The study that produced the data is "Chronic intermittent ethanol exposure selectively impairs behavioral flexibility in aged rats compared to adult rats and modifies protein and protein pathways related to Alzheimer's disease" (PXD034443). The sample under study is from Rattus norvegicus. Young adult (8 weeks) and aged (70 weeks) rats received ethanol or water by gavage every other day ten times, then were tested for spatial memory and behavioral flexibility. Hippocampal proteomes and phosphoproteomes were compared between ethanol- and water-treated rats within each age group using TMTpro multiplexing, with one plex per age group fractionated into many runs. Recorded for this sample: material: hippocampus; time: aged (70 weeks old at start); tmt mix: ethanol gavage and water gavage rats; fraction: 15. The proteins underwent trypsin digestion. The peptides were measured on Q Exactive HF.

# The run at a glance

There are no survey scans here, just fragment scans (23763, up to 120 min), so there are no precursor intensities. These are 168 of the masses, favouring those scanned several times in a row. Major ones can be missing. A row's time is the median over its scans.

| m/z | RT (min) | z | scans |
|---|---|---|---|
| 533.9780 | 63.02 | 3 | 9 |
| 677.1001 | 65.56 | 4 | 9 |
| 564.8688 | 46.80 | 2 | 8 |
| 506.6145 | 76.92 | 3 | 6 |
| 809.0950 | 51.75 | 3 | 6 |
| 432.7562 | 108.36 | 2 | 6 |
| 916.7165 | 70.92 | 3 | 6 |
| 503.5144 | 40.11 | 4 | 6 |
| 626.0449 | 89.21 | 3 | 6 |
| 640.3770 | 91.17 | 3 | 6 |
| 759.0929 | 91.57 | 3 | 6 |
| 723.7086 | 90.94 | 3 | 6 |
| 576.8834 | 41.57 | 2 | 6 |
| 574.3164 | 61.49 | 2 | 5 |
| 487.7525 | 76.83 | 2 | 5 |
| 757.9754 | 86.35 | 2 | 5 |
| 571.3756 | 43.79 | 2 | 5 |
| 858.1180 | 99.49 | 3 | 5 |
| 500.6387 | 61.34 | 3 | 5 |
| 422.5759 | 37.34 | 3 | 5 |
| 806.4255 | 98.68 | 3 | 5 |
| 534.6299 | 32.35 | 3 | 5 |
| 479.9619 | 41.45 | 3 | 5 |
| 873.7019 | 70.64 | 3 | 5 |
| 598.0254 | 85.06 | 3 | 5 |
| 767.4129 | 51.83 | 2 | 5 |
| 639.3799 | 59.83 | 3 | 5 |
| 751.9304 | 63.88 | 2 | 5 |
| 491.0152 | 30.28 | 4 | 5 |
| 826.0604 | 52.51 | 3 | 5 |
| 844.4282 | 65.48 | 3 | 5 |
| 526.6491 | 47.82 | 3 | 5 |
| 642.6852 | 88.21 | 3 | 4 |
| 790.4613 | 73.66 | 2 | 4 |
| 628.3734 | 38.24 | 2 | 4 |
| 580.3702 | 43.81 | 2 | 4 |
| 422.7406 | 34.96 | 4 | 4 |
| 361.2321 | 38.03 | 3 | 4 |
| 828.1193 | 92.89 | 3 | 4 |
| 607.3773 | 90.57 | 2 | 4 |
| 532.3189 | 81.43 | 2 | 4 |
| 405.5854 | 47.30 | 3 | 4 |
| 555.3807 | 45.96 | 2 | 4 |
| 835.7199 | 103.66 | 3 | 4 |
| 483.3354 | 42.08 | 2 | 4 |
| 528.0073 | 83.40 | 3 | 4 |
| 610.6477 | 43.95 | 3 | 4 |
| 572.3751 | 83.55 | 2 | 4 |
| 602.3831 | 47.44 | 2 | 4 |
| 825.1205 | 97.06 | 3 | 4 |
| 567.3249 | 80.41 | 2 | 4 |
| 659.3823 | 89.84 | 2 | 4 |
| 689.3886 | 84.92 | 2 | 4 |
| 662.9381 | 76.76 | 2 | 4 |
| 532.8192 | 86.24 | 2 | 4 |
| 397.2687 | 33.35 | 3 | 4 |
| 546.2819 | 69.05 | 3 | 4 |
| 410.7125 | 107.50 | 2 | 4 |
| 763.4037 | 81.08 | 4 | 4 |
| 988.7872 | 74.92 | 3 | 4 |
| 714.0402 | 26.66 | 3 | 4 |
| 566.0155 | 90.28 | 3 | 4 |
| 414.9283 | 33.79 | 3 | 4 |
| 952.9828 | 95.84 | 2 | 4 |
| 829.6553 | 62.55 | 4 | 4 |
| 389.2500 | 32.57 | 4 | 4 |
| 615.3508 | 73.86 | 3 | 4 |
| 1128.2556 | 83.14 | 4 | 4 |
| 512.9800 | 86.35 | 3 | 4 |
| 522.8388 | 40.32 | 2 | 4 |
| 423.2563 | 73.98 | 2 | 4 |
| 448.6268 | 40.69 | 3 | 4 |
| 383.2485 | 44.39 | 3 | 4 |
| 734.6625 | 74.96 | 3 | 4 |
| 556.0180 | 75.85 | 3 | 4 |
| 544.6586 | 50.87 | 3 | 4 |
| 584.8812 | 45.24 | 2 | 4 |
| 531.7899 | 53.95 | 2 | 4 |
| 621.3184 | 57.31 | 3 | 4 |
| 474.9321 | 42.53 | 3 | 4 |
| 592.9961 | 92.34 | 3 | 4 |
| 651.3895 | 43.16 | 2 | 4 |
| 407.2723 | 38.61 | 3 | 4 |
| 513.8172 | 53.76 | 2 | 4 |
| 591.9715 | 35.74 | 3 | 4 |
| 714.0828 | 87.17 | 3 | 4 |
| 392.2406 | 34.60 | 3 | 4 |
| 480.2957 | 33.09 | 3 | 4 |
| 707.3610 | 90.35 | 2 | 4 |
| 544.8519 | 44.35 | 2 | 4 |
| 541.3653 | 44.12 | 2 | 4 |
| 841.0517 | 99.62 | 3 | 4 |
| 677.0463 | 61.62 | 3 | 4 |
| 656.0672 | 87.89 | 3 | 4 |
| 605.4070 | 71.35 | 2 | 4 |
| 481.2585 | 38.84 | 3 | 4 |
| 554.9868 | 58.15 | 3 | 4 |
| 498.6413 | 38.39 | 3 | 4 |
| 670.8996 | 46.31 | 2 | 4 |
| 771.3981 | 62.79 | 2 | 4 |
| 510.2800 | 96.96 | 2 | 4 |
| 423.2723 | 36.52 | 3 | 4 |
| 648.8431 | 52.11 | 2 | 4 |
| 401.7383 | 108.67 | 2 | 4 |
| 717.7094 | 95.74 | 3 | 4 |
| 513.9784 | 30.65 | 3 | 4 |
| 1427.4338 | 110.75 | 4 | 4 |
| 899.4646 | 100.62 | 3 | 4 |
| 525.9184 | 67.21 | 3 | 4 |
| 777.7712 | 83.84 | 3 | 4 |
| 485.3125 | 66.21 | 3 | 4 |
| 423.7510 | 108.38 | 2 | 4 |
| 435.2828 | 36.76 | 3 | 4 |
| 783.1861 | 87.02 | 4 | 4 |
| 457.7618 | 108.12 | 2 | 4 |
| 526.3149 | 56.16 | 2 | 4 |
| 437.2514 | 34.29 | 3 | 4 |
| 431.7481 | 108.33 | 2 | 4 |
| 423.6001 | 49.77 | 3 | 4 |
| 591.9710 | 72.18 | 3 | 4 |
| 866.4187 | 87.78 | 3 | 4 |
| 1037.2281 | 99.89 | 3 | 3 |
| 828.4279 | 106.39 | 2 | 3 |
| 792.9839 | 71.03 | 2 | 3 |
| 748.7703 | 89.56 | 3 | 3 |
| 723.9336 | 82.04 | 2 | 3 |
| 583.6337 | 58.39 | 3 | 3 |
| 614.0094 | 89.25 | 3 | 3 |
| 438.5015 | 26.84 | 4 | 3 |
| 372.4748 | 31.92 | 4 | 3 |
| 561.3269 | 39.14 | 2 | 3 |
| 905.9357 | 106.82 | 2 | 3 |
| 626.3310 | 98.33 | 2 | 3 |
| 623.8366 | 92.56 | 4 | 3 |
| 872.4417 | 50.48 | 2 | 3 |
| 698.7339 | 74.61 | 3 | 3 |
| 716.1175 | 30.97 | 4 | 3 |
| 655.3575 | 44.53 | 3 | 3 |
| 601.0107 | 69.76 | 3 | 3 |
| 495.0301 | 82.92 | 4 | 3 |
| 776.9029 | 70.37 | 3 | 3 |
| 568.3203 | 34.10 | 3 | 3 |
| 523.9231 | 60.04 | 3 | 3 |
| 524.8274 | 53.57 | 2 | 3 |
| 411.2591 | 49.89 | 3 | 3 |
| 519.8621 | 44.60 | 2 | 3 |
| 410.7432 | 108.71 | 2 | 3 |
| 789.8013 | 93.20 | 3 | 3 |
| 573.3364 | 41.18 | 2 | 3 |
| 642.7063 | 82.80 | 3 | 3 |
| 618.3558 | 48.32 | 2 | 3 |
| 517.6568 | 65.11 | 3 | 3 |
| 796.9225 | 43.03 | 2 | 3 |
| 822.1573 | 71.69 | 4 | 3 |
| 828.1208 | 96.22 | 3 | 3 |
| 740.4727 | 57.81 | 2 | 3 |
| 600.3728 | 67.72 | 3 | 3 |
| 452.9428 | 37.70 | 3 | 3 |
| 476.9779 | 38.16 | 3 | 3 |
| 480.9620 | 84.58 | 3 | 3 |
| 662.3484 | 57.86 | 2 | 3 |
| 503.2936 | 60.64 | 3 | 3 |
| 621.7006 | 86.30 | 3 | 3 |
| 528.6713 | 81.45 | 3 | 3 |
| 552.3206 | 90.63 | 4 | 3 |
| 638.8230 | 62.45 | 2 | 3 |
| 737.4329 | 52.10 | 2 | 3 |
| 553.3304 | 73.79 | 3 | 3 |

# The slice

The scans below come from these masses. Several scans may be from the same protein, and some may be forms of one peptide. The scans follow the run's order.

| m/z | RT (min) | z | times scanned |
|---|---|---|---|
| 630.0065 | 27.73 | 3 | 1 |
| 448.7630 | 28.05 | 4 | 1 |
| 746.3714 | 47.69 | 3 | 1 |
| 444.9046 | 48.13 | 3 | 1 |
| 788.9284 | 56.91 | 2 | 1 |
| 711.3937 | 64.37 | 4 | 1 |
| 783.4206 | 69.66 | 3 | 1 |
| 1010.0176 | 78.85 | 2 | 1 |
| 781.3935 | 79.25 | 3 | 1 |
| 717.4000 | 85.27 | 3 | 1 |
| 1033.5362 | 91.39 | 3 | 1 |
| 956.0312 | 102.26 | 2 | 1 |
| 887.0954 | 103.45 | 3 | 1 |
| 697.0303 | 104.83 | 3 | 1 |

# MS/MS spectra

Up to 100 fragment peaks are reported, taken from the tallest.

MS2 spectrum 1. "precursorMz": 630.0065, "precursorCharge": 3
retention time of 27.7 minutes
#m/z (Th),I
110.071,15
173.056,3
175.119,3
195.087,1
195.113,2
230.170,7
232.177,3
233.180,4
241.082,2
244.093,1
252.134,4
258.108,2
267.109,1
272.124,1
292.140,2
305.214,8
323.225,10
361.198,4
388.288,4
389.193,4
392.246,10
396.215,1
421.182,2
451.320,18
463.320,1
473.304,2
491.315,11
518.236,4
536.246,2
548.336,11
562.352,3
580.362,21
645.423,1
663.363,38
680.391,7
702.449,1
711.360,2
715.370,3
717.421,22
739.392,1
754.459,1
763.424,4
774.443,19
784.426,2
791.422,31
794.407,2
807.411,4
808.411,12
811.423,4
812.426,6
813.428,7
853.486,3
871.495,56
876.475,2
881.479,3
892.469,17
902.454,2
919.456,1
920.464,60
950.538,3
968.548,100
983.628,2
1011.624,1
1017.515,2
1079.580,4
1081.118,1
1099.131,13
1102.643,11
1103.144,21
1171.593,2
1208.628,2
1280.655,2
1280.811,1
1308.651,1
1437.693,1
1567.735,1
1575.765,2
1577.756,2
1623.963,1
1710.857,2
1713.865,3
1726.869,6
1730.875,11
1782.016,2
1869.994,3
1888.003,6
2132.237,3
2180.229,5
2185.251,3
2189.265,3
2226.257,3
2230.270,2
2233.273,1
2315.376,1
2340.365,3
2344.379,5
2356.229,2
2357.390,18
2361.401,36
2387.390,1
Peptide: (tmtpro)-SVGDQEPPGHEK(tmtpro) (prob. 99%)
Protein: Solute carrier family 7 member 11 (Slc7a11, A0ABK0LY33)
Fragment ions:
mz,ion
110.071,H immonium
173.056,GD internal
195.087,GH internal
195.113,PP internal
244.093,DQ internal
252.134,PPG internal
258.108,QE internal
267.109,HE internal
272.124,VGD internal
292.140,PGH internal
305.214,intact tag
389.193,PPGH internal
392.246,b1
421.182,PGHE internal
451.320,y1
463.320,a2
473.304,b2-H2O
491.315,b2
518.236,PPGHE internal
548.336,b3
562.352,y2-H2O
580.362,y2
663.363,b4
717.421,y3
763.424,a5
774.443,y4
791.422,b5
853.486,y5-H2O
871.495,y5
892.469,a6
902.454,b6-H2O
920.464,b6
950.538,y6-H2O
968.548,y6
1017.515,b7
1079.580,y7-H2O
1171.593,b9
1208.628,y8-NH3
1280.655,a10
1308.651,b10
1437.693,b11
1888.003,precursor

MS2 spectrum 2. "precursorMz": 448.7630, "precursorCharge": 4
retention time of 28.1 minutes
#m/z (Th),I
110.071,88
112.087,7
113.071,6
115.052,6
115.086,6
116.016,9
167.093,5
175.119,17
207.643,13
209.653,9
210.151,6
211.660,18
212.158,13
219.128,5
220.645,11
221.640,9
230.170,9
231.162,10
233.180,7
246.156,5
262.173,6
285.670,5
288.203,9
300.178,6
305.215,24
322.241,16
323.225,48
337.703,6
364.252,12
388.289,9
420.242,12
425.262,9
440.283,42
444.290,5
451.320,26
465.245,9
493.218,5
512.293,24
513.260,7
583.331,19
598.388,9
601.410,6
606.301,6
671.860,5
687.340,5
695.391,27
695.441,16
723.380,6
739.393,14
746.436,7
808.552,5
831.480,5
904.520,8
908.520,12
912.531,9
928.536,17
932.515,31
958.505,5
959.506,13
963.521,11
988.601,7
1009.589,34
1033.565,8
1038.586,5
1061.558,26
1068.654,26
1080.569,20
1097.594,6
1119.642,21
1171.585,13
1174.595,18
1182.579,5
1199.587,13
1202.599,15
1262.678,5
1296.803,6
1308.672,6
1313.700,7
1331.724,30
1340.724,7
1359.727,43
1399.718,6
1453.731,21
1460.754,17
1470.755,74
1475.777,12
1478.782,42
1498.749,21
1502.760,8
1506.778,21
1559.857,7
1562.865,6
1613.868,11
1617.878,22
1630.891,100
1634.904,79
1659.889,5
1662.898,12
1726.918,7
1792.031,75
Peptide: (tmtpro)-RPDMHRPFK(tmtpro) (prob. 90%)
Protein: Solute carrier family 7 member 11 (Slc7a11, A0ABK0LY33)
Fragment ions:
mz,ion
110.071,H immonium
112.087,R-NH3 immonium
231.162,b1(2+)
305.215,intact tag
451.320,y1
598.388,y2
695.441,y3
988.601,y5
1080.569,b6-NH3
1097.594,b6
1119.642,y6
1313.700,y8-H2O
1331.724,y8
1792.031,precursor

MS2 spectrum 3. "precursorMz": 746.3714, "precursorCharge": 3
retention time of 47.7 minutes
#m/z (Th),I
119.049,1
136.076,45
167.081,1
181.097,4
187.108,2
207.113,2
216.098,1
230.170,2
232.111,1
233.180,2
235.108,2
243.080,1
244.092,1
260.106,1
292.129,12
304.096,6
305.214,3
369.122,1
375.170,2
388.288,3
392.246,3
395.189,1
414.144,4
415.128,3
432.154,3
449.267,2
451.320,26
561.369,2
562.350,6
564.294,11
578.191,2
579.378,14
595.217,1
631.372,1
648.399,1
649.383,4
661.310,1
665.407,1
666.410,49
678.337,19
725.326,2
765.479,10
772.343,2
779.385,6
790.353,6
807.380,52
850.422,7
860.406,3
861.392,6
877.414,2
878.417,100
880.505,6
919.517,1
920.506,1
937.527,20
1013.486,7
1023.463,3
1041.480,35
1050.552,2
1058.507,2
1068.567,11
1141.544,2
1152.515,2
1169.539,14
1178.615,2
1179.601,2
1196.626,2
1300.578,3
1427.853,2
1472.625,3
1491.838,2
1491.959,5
Peptide: (tmtpro)-SGDNEAYQMGDVSQK(tmtpro) (prob. 99%)
Protein: Single-stranded DNA-binding protein, mitochondrial (Ssbp1, P28042)
Fragment ions:
mz,ion
136.076,Y immonium
187.108,VS internal
207.113,AY-CO internal
216.098,SQ internal
232.111,QM-CO internal
235.108,AY internal
244.092,NE internal
260.106,QM internal
292.129,YQ internal
304.096,MGD internal
305.214,intact tag
392.246,b1
432.154,QMGD internal
449.267,b2
451.320,y1
561.369,y2-H2O
562.350,y2-NH3
564.294,b3
579.378,y2
648.399,y3-H2O
649.383,y3-NH3
661.310,b4-NH3
666.410,y3
678.337,b4
765.479,y4
779.385,a5
790.353,b5-NH3
807.380,b5
850.422,a6
860.406,b6-H2O
861.392,b6-NH3
878.417,b6
880.505,y5
919.517,y6-H2O
920.506,y6-NH3
937.527,y6
1013.486,a7
1023.463,b7-H2O
1041.480,b7
1050.552,y7-H2O
1068.567,y7
1141.544,a8
1152.515,b8-NH3
1169.539,b8
1178.615,y8-H2O
1179.601,y8-NH3
1196.626,y8
1300.578,b9
1472.625,b11

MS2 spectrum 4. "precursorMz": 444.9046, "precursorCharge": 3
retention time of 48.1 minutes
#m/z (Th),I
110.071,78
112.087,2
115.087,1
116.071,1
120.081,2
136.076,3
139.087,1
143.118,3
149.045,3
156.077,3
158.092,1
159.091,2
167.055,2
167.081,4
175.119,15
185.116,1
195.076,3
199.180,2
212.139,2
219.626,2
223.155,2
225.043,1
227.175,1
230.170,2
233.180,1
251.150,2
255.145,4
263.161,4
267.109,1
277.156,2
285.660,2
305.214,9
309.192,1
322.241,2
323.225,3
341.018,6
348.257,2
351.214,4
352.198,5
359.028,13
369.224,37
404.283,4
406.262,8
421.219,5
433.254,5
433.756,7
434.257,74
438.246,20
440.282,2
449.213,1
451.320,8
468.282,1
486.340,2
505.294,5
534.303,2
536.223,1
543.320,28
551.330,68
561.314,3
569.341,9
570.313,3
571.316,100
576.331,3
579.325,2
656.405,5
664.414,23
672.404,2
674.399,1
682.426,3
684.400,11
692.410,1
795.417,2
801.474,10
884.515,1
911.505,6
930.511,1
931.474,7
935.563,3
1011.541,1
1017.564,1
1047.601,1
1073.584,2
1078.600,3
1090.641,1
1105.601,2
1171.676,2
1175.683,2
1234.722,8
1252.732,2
Peptide: (tmtpro)-EHLLS(ph)PPR (prob. 99%)
Protein: Shisa family member 7 (Shisa7, A0A8I6ANL3)
Fragment ions:
mz,ion
110.071,H immonium
112.087,R-NH3 immonium
158.092,y1-NH3
175.119,y1
185.116,y3(2+)
199.180,LL-CO internal
219.626,y4-H3PO4(2+)
223.155,HL-CO internal
227.175,LL internal
251.150,HL internal
255.145,y2-NH3
277.156,b2-H2O(2+)
305.214,intact tag
351.214,y3-H2O
352.198,y3-NH3
369.224,y3
406.262,a1
433.756,b5-H3PO4(2+)
434.257,b1
438.246,y4-H3PO4
536.223,y4
543.320,a2
551.330,y5-H3PO4
571.316,b2
656.405,a3
664.414,y6-H3PO4
684.400,b3
801.474,y7-H3PO4

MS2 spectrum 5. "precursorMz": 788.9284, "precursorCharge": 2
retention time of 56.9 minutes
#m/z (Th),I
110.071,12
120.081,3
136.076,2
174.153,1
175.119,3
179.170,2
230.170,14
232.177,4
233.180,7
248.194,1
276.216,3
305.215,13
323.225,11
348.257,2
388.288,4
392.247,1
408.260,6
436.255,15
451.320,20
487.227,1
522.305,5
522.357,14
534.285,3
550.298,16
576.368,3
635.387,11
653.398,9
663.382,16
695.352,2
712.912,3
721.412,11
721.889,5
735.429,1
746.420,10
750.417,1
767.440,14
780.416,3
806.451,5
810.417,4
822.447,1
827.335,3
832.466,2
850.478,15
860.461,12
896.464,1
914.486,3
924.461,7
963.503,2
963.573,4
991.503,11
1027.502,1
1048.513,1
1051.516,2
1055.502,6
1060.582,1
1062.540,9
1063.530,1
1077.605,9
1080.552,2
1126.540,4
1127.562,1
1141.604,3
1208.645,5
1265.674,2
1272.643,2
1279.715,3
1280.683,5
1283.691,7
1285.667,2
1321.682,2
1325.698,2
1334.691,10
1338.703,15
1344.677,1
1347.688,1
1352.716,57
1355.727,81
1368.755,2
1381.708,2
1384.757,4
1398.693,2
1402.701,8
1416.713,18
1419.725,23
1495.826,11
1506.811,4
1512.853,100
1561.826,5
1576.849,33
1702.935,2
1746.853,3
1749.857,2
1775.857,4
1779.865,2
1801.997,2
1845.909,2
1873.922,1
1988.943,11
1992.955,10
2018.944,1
Peptide: (tmtpro)-MNLM(ox)NMAK(tmtpro) (prob. 99%)
Protein: Protein RUFY3 (Rufy3, Q5FVJ0)
Fragment ions:
mz,ion
305.215,intact tag
408.260,a1
436.255,b1
451.320,y1
522.305,a2
522.357,y2
550.298,b2
635.387,a3
653.398,y3
663.382,b3
746.420,b4-CH4SO
750.417,y4-NH3
767.440,y4
780.416,precursor-NH3(2+)
810.417,b4
850.478,y5-CH4SO
860.461,b5-CH4SO
896.464,a5
924.461,b5
991.503,b6-CH4SO
1027.502,a6
1055.502,b6
1062.540,b7-CH4SO
1077.605,y7-CH4SO
1126.540,b7
1141.604,y7
1576.849,precursor

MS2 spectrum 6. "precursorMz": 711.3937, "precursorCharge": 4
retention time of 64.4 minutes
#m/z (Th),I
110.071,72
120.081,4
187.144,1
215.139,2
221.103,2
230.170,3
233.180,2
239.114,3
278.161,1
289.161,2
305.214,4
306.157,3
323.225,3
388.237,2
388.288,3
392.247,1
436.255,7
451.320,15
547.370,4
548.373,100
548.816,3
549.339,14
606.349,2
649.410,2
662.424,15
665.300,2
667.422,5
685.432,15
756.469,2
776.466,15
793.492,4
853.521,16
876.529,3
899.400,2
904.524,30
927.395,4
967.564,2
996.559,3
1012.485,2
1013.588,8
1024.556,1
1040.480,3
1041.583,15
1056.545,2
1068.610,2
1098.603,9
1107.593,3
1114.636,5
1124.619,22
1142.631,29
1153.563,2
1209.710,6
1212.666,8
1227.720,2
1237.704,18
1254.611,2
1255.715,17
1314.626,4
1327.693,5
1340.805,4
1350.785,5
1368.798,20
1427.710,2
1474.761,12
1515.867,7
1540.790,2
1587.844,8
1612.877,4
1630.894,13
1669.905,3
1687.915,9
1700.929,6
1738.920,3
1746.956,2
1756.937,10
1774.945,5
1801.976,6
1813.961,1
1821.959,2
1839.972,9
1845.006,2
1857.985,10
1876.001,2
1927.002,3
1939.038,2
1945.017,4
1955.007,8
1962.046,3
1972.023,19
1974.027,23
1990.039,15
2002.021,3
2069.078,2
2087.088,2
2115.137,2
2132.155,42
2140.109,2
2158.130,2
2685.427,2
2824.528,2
Peptide: (tmtpro)-MLINQHTLIFDGSTNPAHPK(tmtpro) (prob. 99%)
Protein: [Pyruvate dehydrogenase (acetyl-transferring)] kinase isozyme 2, mitochondrial (Pdk2, Q64536)
Fragment ions:
mz,ion
110.071,H immonium
120.081,F immonium
187.144,TL-CO internal
215.139,TL internal
221.103,HT-H2O internal
239.114,HT internal
305.214,intact tag
306.157,PAH internal
436.255,b1
451.320,y1
548.373,y2
549.339,b2
662.424,b3
667.422,y3-H2O
685.432,y3
756.469,y4
776.466,b4
853.521,y5
876.529,a5
904.524,b5
967.564,y6
1013.588,a6
1024.556,b6-NH3
1041.583,b6
1068.610,y7
1114.636,a7
1124.619,b7-H2O
1142.631,b7
1212.666,y9
1227.720,a8
1237.704,b8-H2O
1255.715,b8
1327.693,y10
1340.805,a9
1350.785,b9-H2O
1368.798,b9
1474.761,y11
1515.867,b10
1587.844,y12
1612.877,b11-H2O
1630.894,b11
1669.905,b12-H2O
1687.915,b12
1700.929,y13
1746.956,a13
1756.937,b13-H2O
1774.945,b13
1801.976,y14
1857.985,b14-H2O
1876.001,b14
1939.038,y15
1962.046,a15
1972.023,b15-H2O
1990.039,b15
2069.078,b16-H2O
2087.088,b16
2140.109,b17-H2O
2158.130,b17

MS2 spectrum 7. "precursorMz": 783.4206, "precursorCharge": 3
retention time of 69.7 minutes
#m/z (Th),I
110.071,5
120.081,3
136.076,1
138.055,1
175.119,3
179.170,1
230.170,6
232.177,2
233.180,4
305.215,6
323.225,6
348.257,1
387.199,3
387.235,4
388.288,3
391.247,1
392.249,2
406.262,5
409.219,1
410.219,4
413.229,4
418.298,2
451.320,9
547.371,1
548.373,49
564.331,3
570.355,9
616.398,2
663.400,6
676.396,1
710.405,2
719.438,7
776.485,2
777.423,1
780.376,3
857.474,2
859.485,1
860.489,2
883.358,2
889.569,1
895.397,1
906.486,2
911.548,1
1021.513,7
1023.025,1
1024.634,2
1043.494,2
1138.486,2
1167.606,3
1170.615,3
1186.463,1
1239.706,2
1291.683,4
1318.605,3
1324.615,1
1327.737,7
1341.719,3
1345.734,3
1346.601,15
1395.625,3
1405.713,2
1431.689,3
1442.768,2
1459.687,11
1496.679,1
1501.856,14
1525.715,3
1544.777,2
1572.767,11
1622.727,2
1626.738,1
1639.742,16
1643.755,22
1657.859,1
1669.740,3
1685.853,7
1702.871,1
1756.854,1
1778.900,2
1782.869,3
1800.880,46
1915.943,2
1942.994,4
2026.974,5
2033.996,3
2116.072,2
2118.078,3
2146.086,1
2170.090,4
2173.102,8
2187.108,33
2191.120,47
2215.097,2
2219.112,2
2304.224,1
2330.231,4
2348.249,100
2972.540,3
Peptide: no peptide assigned

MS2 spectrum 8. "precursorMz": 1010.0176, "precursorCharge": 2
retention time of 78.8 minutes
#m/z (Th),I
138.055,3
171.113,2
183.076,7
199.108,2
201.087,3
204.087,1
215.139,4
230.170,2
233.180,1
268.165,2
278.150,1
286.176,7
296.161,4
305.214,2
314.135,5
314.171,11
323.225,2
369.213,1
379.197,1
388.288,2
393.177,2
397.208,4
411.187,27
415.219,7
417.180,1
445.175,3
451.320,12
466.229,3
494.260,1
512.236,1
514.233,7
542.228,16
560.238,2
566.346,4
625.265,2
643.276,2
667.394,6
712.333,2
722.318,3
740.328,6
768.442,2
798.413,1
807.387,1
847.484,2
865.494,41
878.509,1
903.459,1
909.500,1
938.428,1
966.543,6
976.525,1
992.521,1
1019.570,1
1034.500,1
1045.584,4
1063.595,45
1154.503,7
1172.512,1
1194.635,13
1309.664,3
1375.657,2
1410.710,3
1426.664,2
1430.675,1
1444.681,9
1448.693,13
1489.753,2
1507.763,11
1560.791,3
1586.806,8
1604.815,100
Peptide: (ac)-SALTPPTDMPTPTTDK(tmtpro) (prob. 99%)
Protein: Protein RUFY3 (Rufy3, Q5FVJ0)
Fragment ions:
mz,ion
171.113,TP-CO internal
183.076,b2-H2O
199.108,TP internal
201.087,b2
215.139,LT internal
286.176,a3
296.161,b3-H2O
305.214,intact tag
314.135,PTD internal
314.171,b3
397.208,b4-H2O
411.187,PPTD internal
415.219,b4
445.175,PTDM internal
451.320,y1
494.260,b5-H2O
542.228,PPTDM internal
566.346,y2
643.276,PTDMPT internal
667.394,y3
768.442,y4
807.387,b8-H2O
847.484,y5-H2O
865.494,y5
938.428,b9-H2O
966.543,y6
1045.584,y7-H2O
1063.595,y7
1194.635,y8
1309.664,y9
1410.710,y10
1489.753,y11-H2O
1507.763,y11
1586.806,y12-H2O
1604.815,y12

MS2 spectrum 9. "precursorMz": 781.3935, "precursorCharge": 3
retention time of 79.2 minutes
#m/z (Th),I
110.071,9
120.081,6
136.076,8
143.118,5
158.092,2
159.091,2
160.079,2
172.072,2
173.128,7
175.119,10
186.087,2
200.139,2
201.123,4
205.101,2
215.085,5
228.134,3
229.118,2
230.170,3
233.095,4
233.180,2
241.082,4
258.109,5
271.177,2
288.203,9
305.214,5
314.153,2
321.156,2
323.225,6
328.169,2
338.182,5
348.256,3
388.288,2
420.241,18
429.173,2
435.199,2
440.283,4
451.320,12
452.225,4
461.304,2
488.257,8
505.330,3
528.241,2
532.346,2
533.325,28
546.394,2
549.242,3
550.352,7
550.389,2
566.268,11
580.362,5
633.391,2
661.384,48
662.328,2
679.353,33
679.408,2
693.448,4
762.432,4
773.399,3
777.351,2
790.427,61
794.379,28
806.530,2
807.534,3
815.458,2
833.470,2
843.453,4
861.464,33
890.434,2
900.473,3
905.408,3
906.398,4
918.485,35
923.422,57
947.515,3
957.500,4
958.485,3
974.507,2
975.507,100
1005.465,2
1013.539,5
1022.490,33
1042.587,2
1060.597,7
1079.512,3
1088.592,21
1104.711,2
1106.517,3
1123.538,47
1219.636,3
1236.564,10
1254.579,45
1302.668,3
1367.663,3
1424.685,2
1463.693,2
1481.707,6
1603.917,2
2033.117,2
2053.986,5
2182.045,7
Peptide: (tmtpro)-DIQEAGGIMTVEDLNNYR (prob. 99%)
Protein: Glutathione hydrolase 1 proenzyme (Ggt1, P07314)
Fragment ions:
mz,ion
136.076,Y immonium
158.092,y1-NH3
173.128,TV-CO internal
175.119,y1
186.087,AGG internal
200.139,LN-CO internal
201.123,TV internal
205.101,MT-CO internal
215.085,MT-H2O internal
228.134,LN internal
229.118,VE internal
233.095,MT internal
258.109,QE internal
305.214,intact tag
321.156,y2-NH3
338.182,y2
420.241,b1
435.199,y3-NH3
452.225,y3
505.330,a2
533.325,b2
549.242,y4-NH3
566.268,y4
633.391,a3
661.384,b3
662.328,y5-NH3
679.353,y5
762.432,a4
773.399,b4-NH3
777.351,y6-NH3
790.427,b4
794.379,y6
833.470,a5
843.453,b5-H2O
861.464,b5
900.473,b6-H2O
906.398,y7-NH3
918.485,b6
923.422,y7
947.515,a7
957.500,b7-H2O
958.485,b7-NH3
975.507,b7
1005.465,y8-NH3
1022.490,y8
1060.597,a8
1088.592,b8
1106.517,y9-NH3
1123.538,y9
1219.636,b9
1236.564,y10-H2O
1254.579,y10
1302.668,b10-H2O
1367.663,y11
1424.685,y12
1463.693,y13-H2O
1481.707,y13

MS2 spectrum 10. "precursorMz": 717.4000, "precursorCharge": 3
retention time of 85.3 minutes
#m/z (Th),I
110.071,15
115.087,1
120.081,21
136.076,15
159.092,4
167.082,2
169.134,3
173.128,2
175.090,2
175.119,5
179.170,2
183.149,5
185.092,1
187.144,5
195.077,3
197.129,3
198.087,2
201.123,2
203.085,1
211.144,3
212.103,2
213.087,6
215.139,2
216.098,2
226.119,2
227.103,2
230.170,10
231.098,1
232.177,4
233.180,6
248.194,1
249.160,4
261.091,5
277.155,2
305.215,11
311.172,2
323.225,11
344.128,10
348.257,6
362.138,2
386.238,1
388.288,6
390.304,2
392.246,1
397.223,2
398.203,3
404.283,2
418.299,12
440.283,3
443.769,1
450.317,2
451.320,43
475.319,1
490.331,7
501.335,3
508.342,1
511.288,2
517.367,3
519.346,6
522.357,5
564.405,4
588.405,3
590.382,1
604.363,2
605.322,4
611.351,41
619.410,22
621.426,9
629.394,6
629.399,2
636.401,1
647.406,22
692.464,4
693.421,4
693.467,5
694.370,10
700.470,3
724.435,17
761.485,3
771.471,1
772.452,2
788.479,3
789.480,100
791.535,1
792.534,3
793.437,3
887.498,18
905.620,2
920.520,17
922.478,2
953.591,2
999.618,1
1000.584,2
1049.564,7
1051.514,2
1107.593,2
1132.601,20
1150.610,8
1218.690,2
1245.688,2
Peptide: (tmtpro)-ITQAAMETIYLC(cam)K(tmtpro) (prob. 99%)
Protein: Protein RUFY3 (Rufy3, Q5FVJ0)
Fragment ions:
mz,ion
136.076,Y immonium
175.090,AM-CO internal
187.144,TI-CO internal
197.129,TI-H2O internal
203.085,AM internal
213.087,ET-H2O internal
215.139,TI internal
231.098,ET internal
249.160,IY-CO internal
261.091,ME internal
277.155,IY internal
305.215,intact tag
344.128,MET-H2O internal
362.138,MET internal
390.304,a1
418.299,b1
451.320,y1
501.335,b2-H2O
519.346,b2
611.351,y2
619.410,a3
629.394,b3-H2O
647.406,b3
724.435,y3
761.485,a5
771.471,b5-H2O
772.452,b5-NH3
789.480,b5
887.498,y4
920.520,b6
1000.584,y5
1049.564,b7
1132.601,b8-H2O
1150.610,b8
1245.688,b9-H2O

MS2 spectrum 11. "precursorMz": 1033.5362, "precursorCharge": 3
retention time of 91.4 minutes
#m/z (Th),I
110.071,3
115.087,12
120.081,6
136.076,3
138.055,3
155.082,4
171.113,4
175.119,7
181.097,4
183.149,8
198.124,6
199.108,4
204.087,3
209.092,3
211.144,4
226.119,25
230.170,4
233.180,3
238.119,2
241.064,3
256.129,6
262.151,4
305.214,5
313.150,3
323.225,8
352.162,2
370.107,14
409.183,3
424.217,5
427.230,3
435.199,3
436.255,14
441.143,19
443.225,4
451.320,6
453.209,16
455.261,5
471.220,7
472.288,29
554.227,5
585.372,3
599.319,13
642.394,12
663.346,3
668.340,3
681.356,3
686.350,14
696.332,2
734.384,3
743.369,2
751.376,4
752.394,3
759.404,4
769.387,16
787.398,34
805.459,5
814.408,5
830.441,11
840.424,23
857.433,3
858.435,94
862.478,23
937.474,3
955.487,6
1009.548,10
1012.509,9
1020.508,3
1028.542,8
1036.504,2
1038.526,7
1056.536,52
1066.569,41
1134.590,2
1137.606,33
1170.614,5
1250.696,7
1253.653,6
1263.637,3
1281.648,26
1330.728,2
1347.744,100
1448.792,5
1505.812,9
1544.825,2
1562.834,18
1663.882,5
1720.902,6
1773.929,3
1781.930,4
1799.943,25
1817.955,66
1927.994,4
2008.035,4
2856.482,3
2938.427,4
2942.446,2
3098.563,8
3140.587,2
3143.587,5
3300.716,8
Peptide: (tmtpro)-MYSTAPTPQPGTGGTPLAGFGYGLPISR (prob. 99%)
Protein: [Pyruvate dehydrogenase (acetyl-transferring)] kinase isozyme 2, mitochondrial (Pdk2, Q64536)
Fragment ions:
mz,ion
120.081,F immonium
136.076,Y immonium
155.082,PG internal
171.113,GL internal
175.119,y1
181.097,PT-H2O internal
183.149,PL-CO internal
198.124,PQ-CO internal
199.108,PT internal
211.144,PL internal
226.119,PQ internal
238.119,PGT-H2O internal
256.129,PGT internal
262.151,y2
305.214,intact tag
313.150,PGTG internal
424.217,PTPQ internal
436.255,b1
455.261,y4-NH3
471.220,PGTGGT internal
472.288,y4
585.372,y5
599.319,b2
642.394,y6
668.340,b3-H2O
686.350,b3
759.404,a4
769.387,b4-H2O
787.398,b4
805.459,y7
830.441,a5
840.424,b5-H2O
858.435,b5
862.478,y8
937.474,b6-H2O
955.487,b6
1009.548,y9
1028.542,a7
1038.526,b7-H2O
1056.536,b7
1066.569,y10
1137.606,y11
1250.696,y12
1253.653,a9
1263.637,b9-H2O
1281.648,b9
1330.728,y13-NH3
1347.744,y13
1448.792,y14
1505.812,y15
1544.825,y16-H2O
1562.834,y16
1663.882,y17
1720.902,y18
1799.943,y19-H2O
1817.955,y19
1927.994,y20-H2O

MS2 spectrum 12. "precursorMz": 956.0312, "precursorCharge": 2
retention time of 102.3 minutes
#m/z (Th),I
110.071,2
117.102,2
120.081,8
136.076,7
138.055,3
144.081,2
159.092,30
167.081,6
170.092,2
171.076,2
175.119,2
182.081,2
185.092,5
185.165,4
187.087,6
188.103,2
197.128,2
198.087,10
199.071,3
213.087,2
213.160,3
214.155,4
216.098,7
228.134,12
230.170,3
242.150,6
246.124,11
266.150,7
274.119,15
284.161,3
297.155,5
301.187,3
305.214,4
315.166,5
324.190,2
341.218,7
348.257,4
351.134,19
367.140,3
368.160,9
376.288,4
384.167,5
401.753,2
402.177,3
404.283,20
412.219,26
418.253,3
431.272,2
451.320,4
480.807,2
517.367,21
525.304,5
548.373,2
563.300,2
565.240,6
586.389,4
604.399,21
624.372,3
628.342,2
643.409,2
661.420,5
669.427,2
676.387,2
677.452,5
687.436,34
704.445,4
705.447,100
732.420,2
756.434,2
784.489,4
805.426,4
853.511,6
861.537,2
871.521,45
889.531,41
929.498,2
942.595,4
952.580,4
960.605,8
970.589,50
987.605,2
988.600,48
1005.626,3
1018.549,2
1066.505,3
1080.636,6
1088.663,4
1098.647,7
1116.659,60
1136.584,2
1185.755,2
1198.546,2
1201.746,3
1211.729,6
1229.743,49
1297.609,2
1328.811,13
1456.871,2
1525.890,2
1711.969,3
Peptide: (tmtpro)-VLSTPSVQLVQSWY (prob. 99%)
Protein: [Pyruvate dehydrogenase (acetyl-transferring)] kinase isozyme 2, mitochondrial (Pdk2, Q64536)
Fragment ions:
mz,ion
136.076,Y immonium
159.092,W immonium
167.081,PS-H2O internal
182.081,y1
185.092,PS internal
185.165,LV-CO internal
188.103,QS-CO internal
198.087,QS-H2O internal
213.160,LV internal
214.155,QL-CO internal
216.098,QS internal
228.134,VQ internal
242.150,QL internal
246.124,SW-CO internal
266.150,PSV-H2O internal
274.119,SW internal
284.161,PSV internal
297.155,SVQ-H2O internal
305.214,intact tag
315.166,SVQ internal
341.218,VQL internal
368.160,y2
376.288,a1
384.167,QSW-H2O internal
402.177,QSW internal
404.283,b1
412.219,PSVQ internal
517.367,b2
525.304,PSVQL internal
565.240,y4-H2O
586.389,b3-H2O
604.399,b3
624.372,PSVQLV internal
677.452,a4
687.436,b4-H2O
705.447,b4
784.489,b5-H2O
861.537,a6
871.521,b6-H2O
889.531,b6
960.605,a7
970.589,b7-H2O
988.600,b7
1088.663,a8
1098.647,b8-H2O
1116.659,b8
1201.746,a9
1211.729,b9-H2O
1229.743,b9
1328.811,b10
1456.871,b11
1525.890,b12-H2O
1711.969,b13-H2O

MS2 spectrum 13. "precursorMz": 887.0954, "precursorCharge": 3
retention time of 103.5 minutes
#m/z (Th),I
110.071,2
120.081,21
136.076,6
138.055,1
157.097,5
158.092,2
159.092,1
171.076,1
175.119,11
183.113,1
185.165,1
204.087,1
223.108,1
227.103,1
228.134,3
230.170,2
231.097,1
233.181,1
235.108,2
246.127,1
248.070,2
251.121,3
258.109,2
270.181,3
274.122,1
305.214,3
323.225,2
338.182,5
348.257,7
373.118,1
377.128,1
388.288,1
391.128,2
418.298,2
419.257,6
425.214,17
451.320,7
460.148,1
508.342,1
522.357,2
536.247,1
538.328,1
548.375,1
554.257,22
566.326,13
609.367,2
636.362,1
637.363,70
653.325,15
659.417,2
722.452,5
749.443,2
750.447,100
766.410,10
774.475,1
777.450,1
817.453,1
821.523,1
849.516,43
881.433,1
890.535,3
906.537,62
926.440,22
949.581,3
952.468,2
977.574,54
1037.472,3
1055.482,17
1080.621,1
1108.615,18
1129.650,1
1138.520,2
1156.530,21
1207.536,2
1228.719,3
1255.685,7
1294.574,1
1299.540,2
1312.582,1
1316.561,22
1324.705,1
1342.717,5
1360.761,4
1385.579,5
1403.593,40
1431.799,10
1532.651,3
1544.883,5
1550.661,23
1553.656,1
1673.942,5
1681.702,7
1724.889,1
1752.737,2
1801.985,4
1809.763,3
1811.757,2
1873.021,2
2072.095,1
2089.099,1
Peptide: (tmtpro)-NFAIVGAMFSC(cam)TEC(cam)LVESYR via the M+1 peak (prob. 99%)
Protein: Mitochondrial import inner membrane translocase subunit Tim22 (Timm22, Q9JKW1)
Fragment ions:
mz,ion
120.081,F immonium
136.076,Y immonium
157.097,VG internal
158.092,y1-NH3
175.119,y1
228.134,VGA internal
231.097,TE internal
235.108,FS internal
246.127,C(cam)L-CO internal
248.070,SC(cam) internal
270.181,IVG internal
274.122,C(cam)L internal
305.214,intact tag
338.182,y2
373.118,C(cam)TE-H2O internal
391.128,C(cam)TE internal
419.257,b1
425.214,y3
536.247,y4-H2O
538.328,a2
554.257,y4
566.326,b2
609.367,a3
637.363,b3
653.325,y5
722.452,a4
750.447,b4
766.410,y6
821.523,a5
849.516,b5
906.537,b6
926.440,y7
949.581,a7
977.574,b7
1037.472,y8-H2O
1055.482,y8
1080.621,a8
1108.615,b8
1138.520,y9-H2O
1156.530,y9
1255.685,b9
1299.540,y10-NH3
1316.561,y10
1324.705,b10-H2O
1342.717,b10
1385.579,y11-H2O
1403.593,y11
1532.651,y12-H2O
1550.661,y12
1681.702,y13
1752.737,y14
1809.763,y15

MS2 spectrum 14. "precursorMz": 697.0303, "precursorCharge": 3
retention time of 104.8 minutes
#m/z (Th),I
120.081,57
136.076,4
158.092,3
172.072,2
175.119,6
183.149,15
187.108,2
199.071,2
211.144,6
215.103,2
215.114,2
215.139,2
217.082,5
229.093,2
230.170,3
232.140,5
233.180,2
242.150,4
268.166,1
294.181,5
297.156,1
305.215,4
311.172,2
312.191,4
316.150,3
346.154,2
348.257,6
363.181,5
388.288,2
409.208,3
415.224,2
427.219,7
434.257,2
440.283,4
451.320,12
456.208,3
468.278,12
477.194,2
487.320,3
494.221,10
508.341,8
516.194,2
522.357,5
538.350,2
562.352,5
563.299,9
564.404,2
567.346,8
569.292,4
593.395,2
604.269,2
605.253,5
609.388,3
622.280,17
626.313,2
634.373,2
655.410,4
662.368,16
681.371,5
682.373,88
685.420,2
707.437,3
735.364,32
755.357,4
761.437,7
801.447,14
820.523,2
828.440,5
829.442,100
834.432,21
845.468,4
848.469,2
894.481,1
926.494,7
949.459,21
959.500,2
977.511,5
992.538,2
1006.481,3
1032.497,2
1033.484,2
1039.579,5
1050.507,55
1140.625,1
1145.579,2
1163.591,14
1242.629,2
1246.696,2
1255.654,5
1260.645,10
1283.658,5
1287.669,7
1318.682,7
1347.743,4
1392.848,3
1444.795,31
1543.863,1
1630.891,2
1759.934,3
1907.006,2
Peptide: (tmtpro)-YVDFPITDVLQMMGR (prob. 99%)
Protein: Activating signal cointegrator 1 complex subunit 3 (Ascc3, F1LPQ2)
Fragment ions:
mz,ion
120.081,F immonium
136.076,Y immonium
158.092,y1-NH3
175.119,y1
183.149,PI-CO internal
187.108,VD-CO internal
199.071,TD-H2O internal
211.144,PI internal
215.103,VD internal
215.114,y2-NH3
215.139,IT internal
217.082,TD internal
232.140,y2
242.150,LQ internal
294.181,PIT-H2O internal
305.215,intact tag
312.191,PIT internal
316.150,TDV internal
346.154,y3-NH3
363.181,y3
409.208,y7-NH3(2+)
427.219,PITD internal
440.283,a1
468.278,b1
477.194,y4-NH3
494.221,y4
567.346,b2
605.253,y5-NH3
622.280,y5
682.373,b3
735.364,y6
801.447,a4
829.442,b4
834.432,y7
926.494,b5
949.459,y8
1032.497,y9-H2O
1033.484,y9-NH3
1039.579,b6
1050.507,y9
1140.625,b7
1145.579,y10-H2O
1163.591,y10
1242.629,y11-H2O
1255.654,b8
1260.645,y11

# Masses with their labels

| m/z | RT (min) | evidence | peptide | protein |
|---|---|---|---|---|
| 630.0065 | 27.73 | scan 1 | (tmtpro)-SVGDQEPPGHEK(tmtpro) | Slc7a11 |
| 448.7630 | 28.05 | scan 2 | (tmtpro)-RPDMHRPFK(tmtpro) | Slc7a11 |
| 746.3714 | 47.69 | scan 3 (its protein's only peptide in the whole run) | (tmtpro)-SGDNEAYQMGDVSQK(tmtpro) | Ssbp1 (rests on one peptide) |
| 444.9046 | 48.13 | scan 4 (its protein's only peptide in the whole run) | (tmtpro)-EHLLS(ph)PPR | Shisa7 (rests on one peptide) |
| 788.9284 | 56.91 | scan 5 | (tmtpro)-MNLM(ox)NMAK(tmtpro) | Rufy3 |
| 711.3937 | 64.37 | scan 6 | (tmtpro)-MLINQHTLIFDGSTNPAHPK(tmtpro) | Pdk2 |
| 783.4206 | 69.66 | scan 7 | no label | - |
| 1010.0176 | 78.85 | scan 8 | (ac)-SALTPPTDMPTPTTDK(tmtpro) | Rufy3 |
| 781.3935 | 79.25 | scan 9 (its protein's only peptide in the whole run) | (tmtpro)-DIQEAGGIMTVEDLNNYR | Ggt1 (rests on one peptide) |
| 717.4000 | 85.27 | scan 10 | (tmtpro)-ITQAAMETIYLC(cam)K(tmtpro) | Rufy3 |
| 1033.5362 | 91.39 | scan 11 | (tmtpro)-MYSTAPTPQPGTGGTPLAGFGYGLPISR | Pdk2 |
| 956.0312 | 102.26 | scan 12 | (tmtpro)-VLSTPSVQLVQSWY | Pdk2 |
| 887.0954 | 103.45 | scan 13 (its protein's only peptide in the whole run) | (tmtpro)-NFAIVGAMFSC(cam)TEC(cam)LVESYR via the M+1 peak | Timm22 (rests on one peptide) |
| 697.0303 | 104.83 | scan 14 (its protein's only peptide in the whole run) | (tmtpro)-YVDFPITDVLQMMGR | Ascc3 (rests on one peptide) |

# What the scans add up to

- Scans 1 and 2: 2 peptides of Solute carrier family 7 member 11 (Slc7a11, A0ABK0LY33). These scans cover residues 61-72 and 449-457 of its 537 residues.
- Scans 5, 8 and 10: 3 peptides of Protein RUFY3 (Rufy3, Q5FVJ0). These scans cover residues 2-30 and 70-77 of its 469 residues.
- Scans 6, 11 and 12: 3 peptides of [Pyruvate dehydrogenase (acetyl-transferring)] kinase isozyme 2, mitochondrial (Pdk2, Q64536). These scans cover residues 75-88, 167-186 and 307-334 of its 407 residues.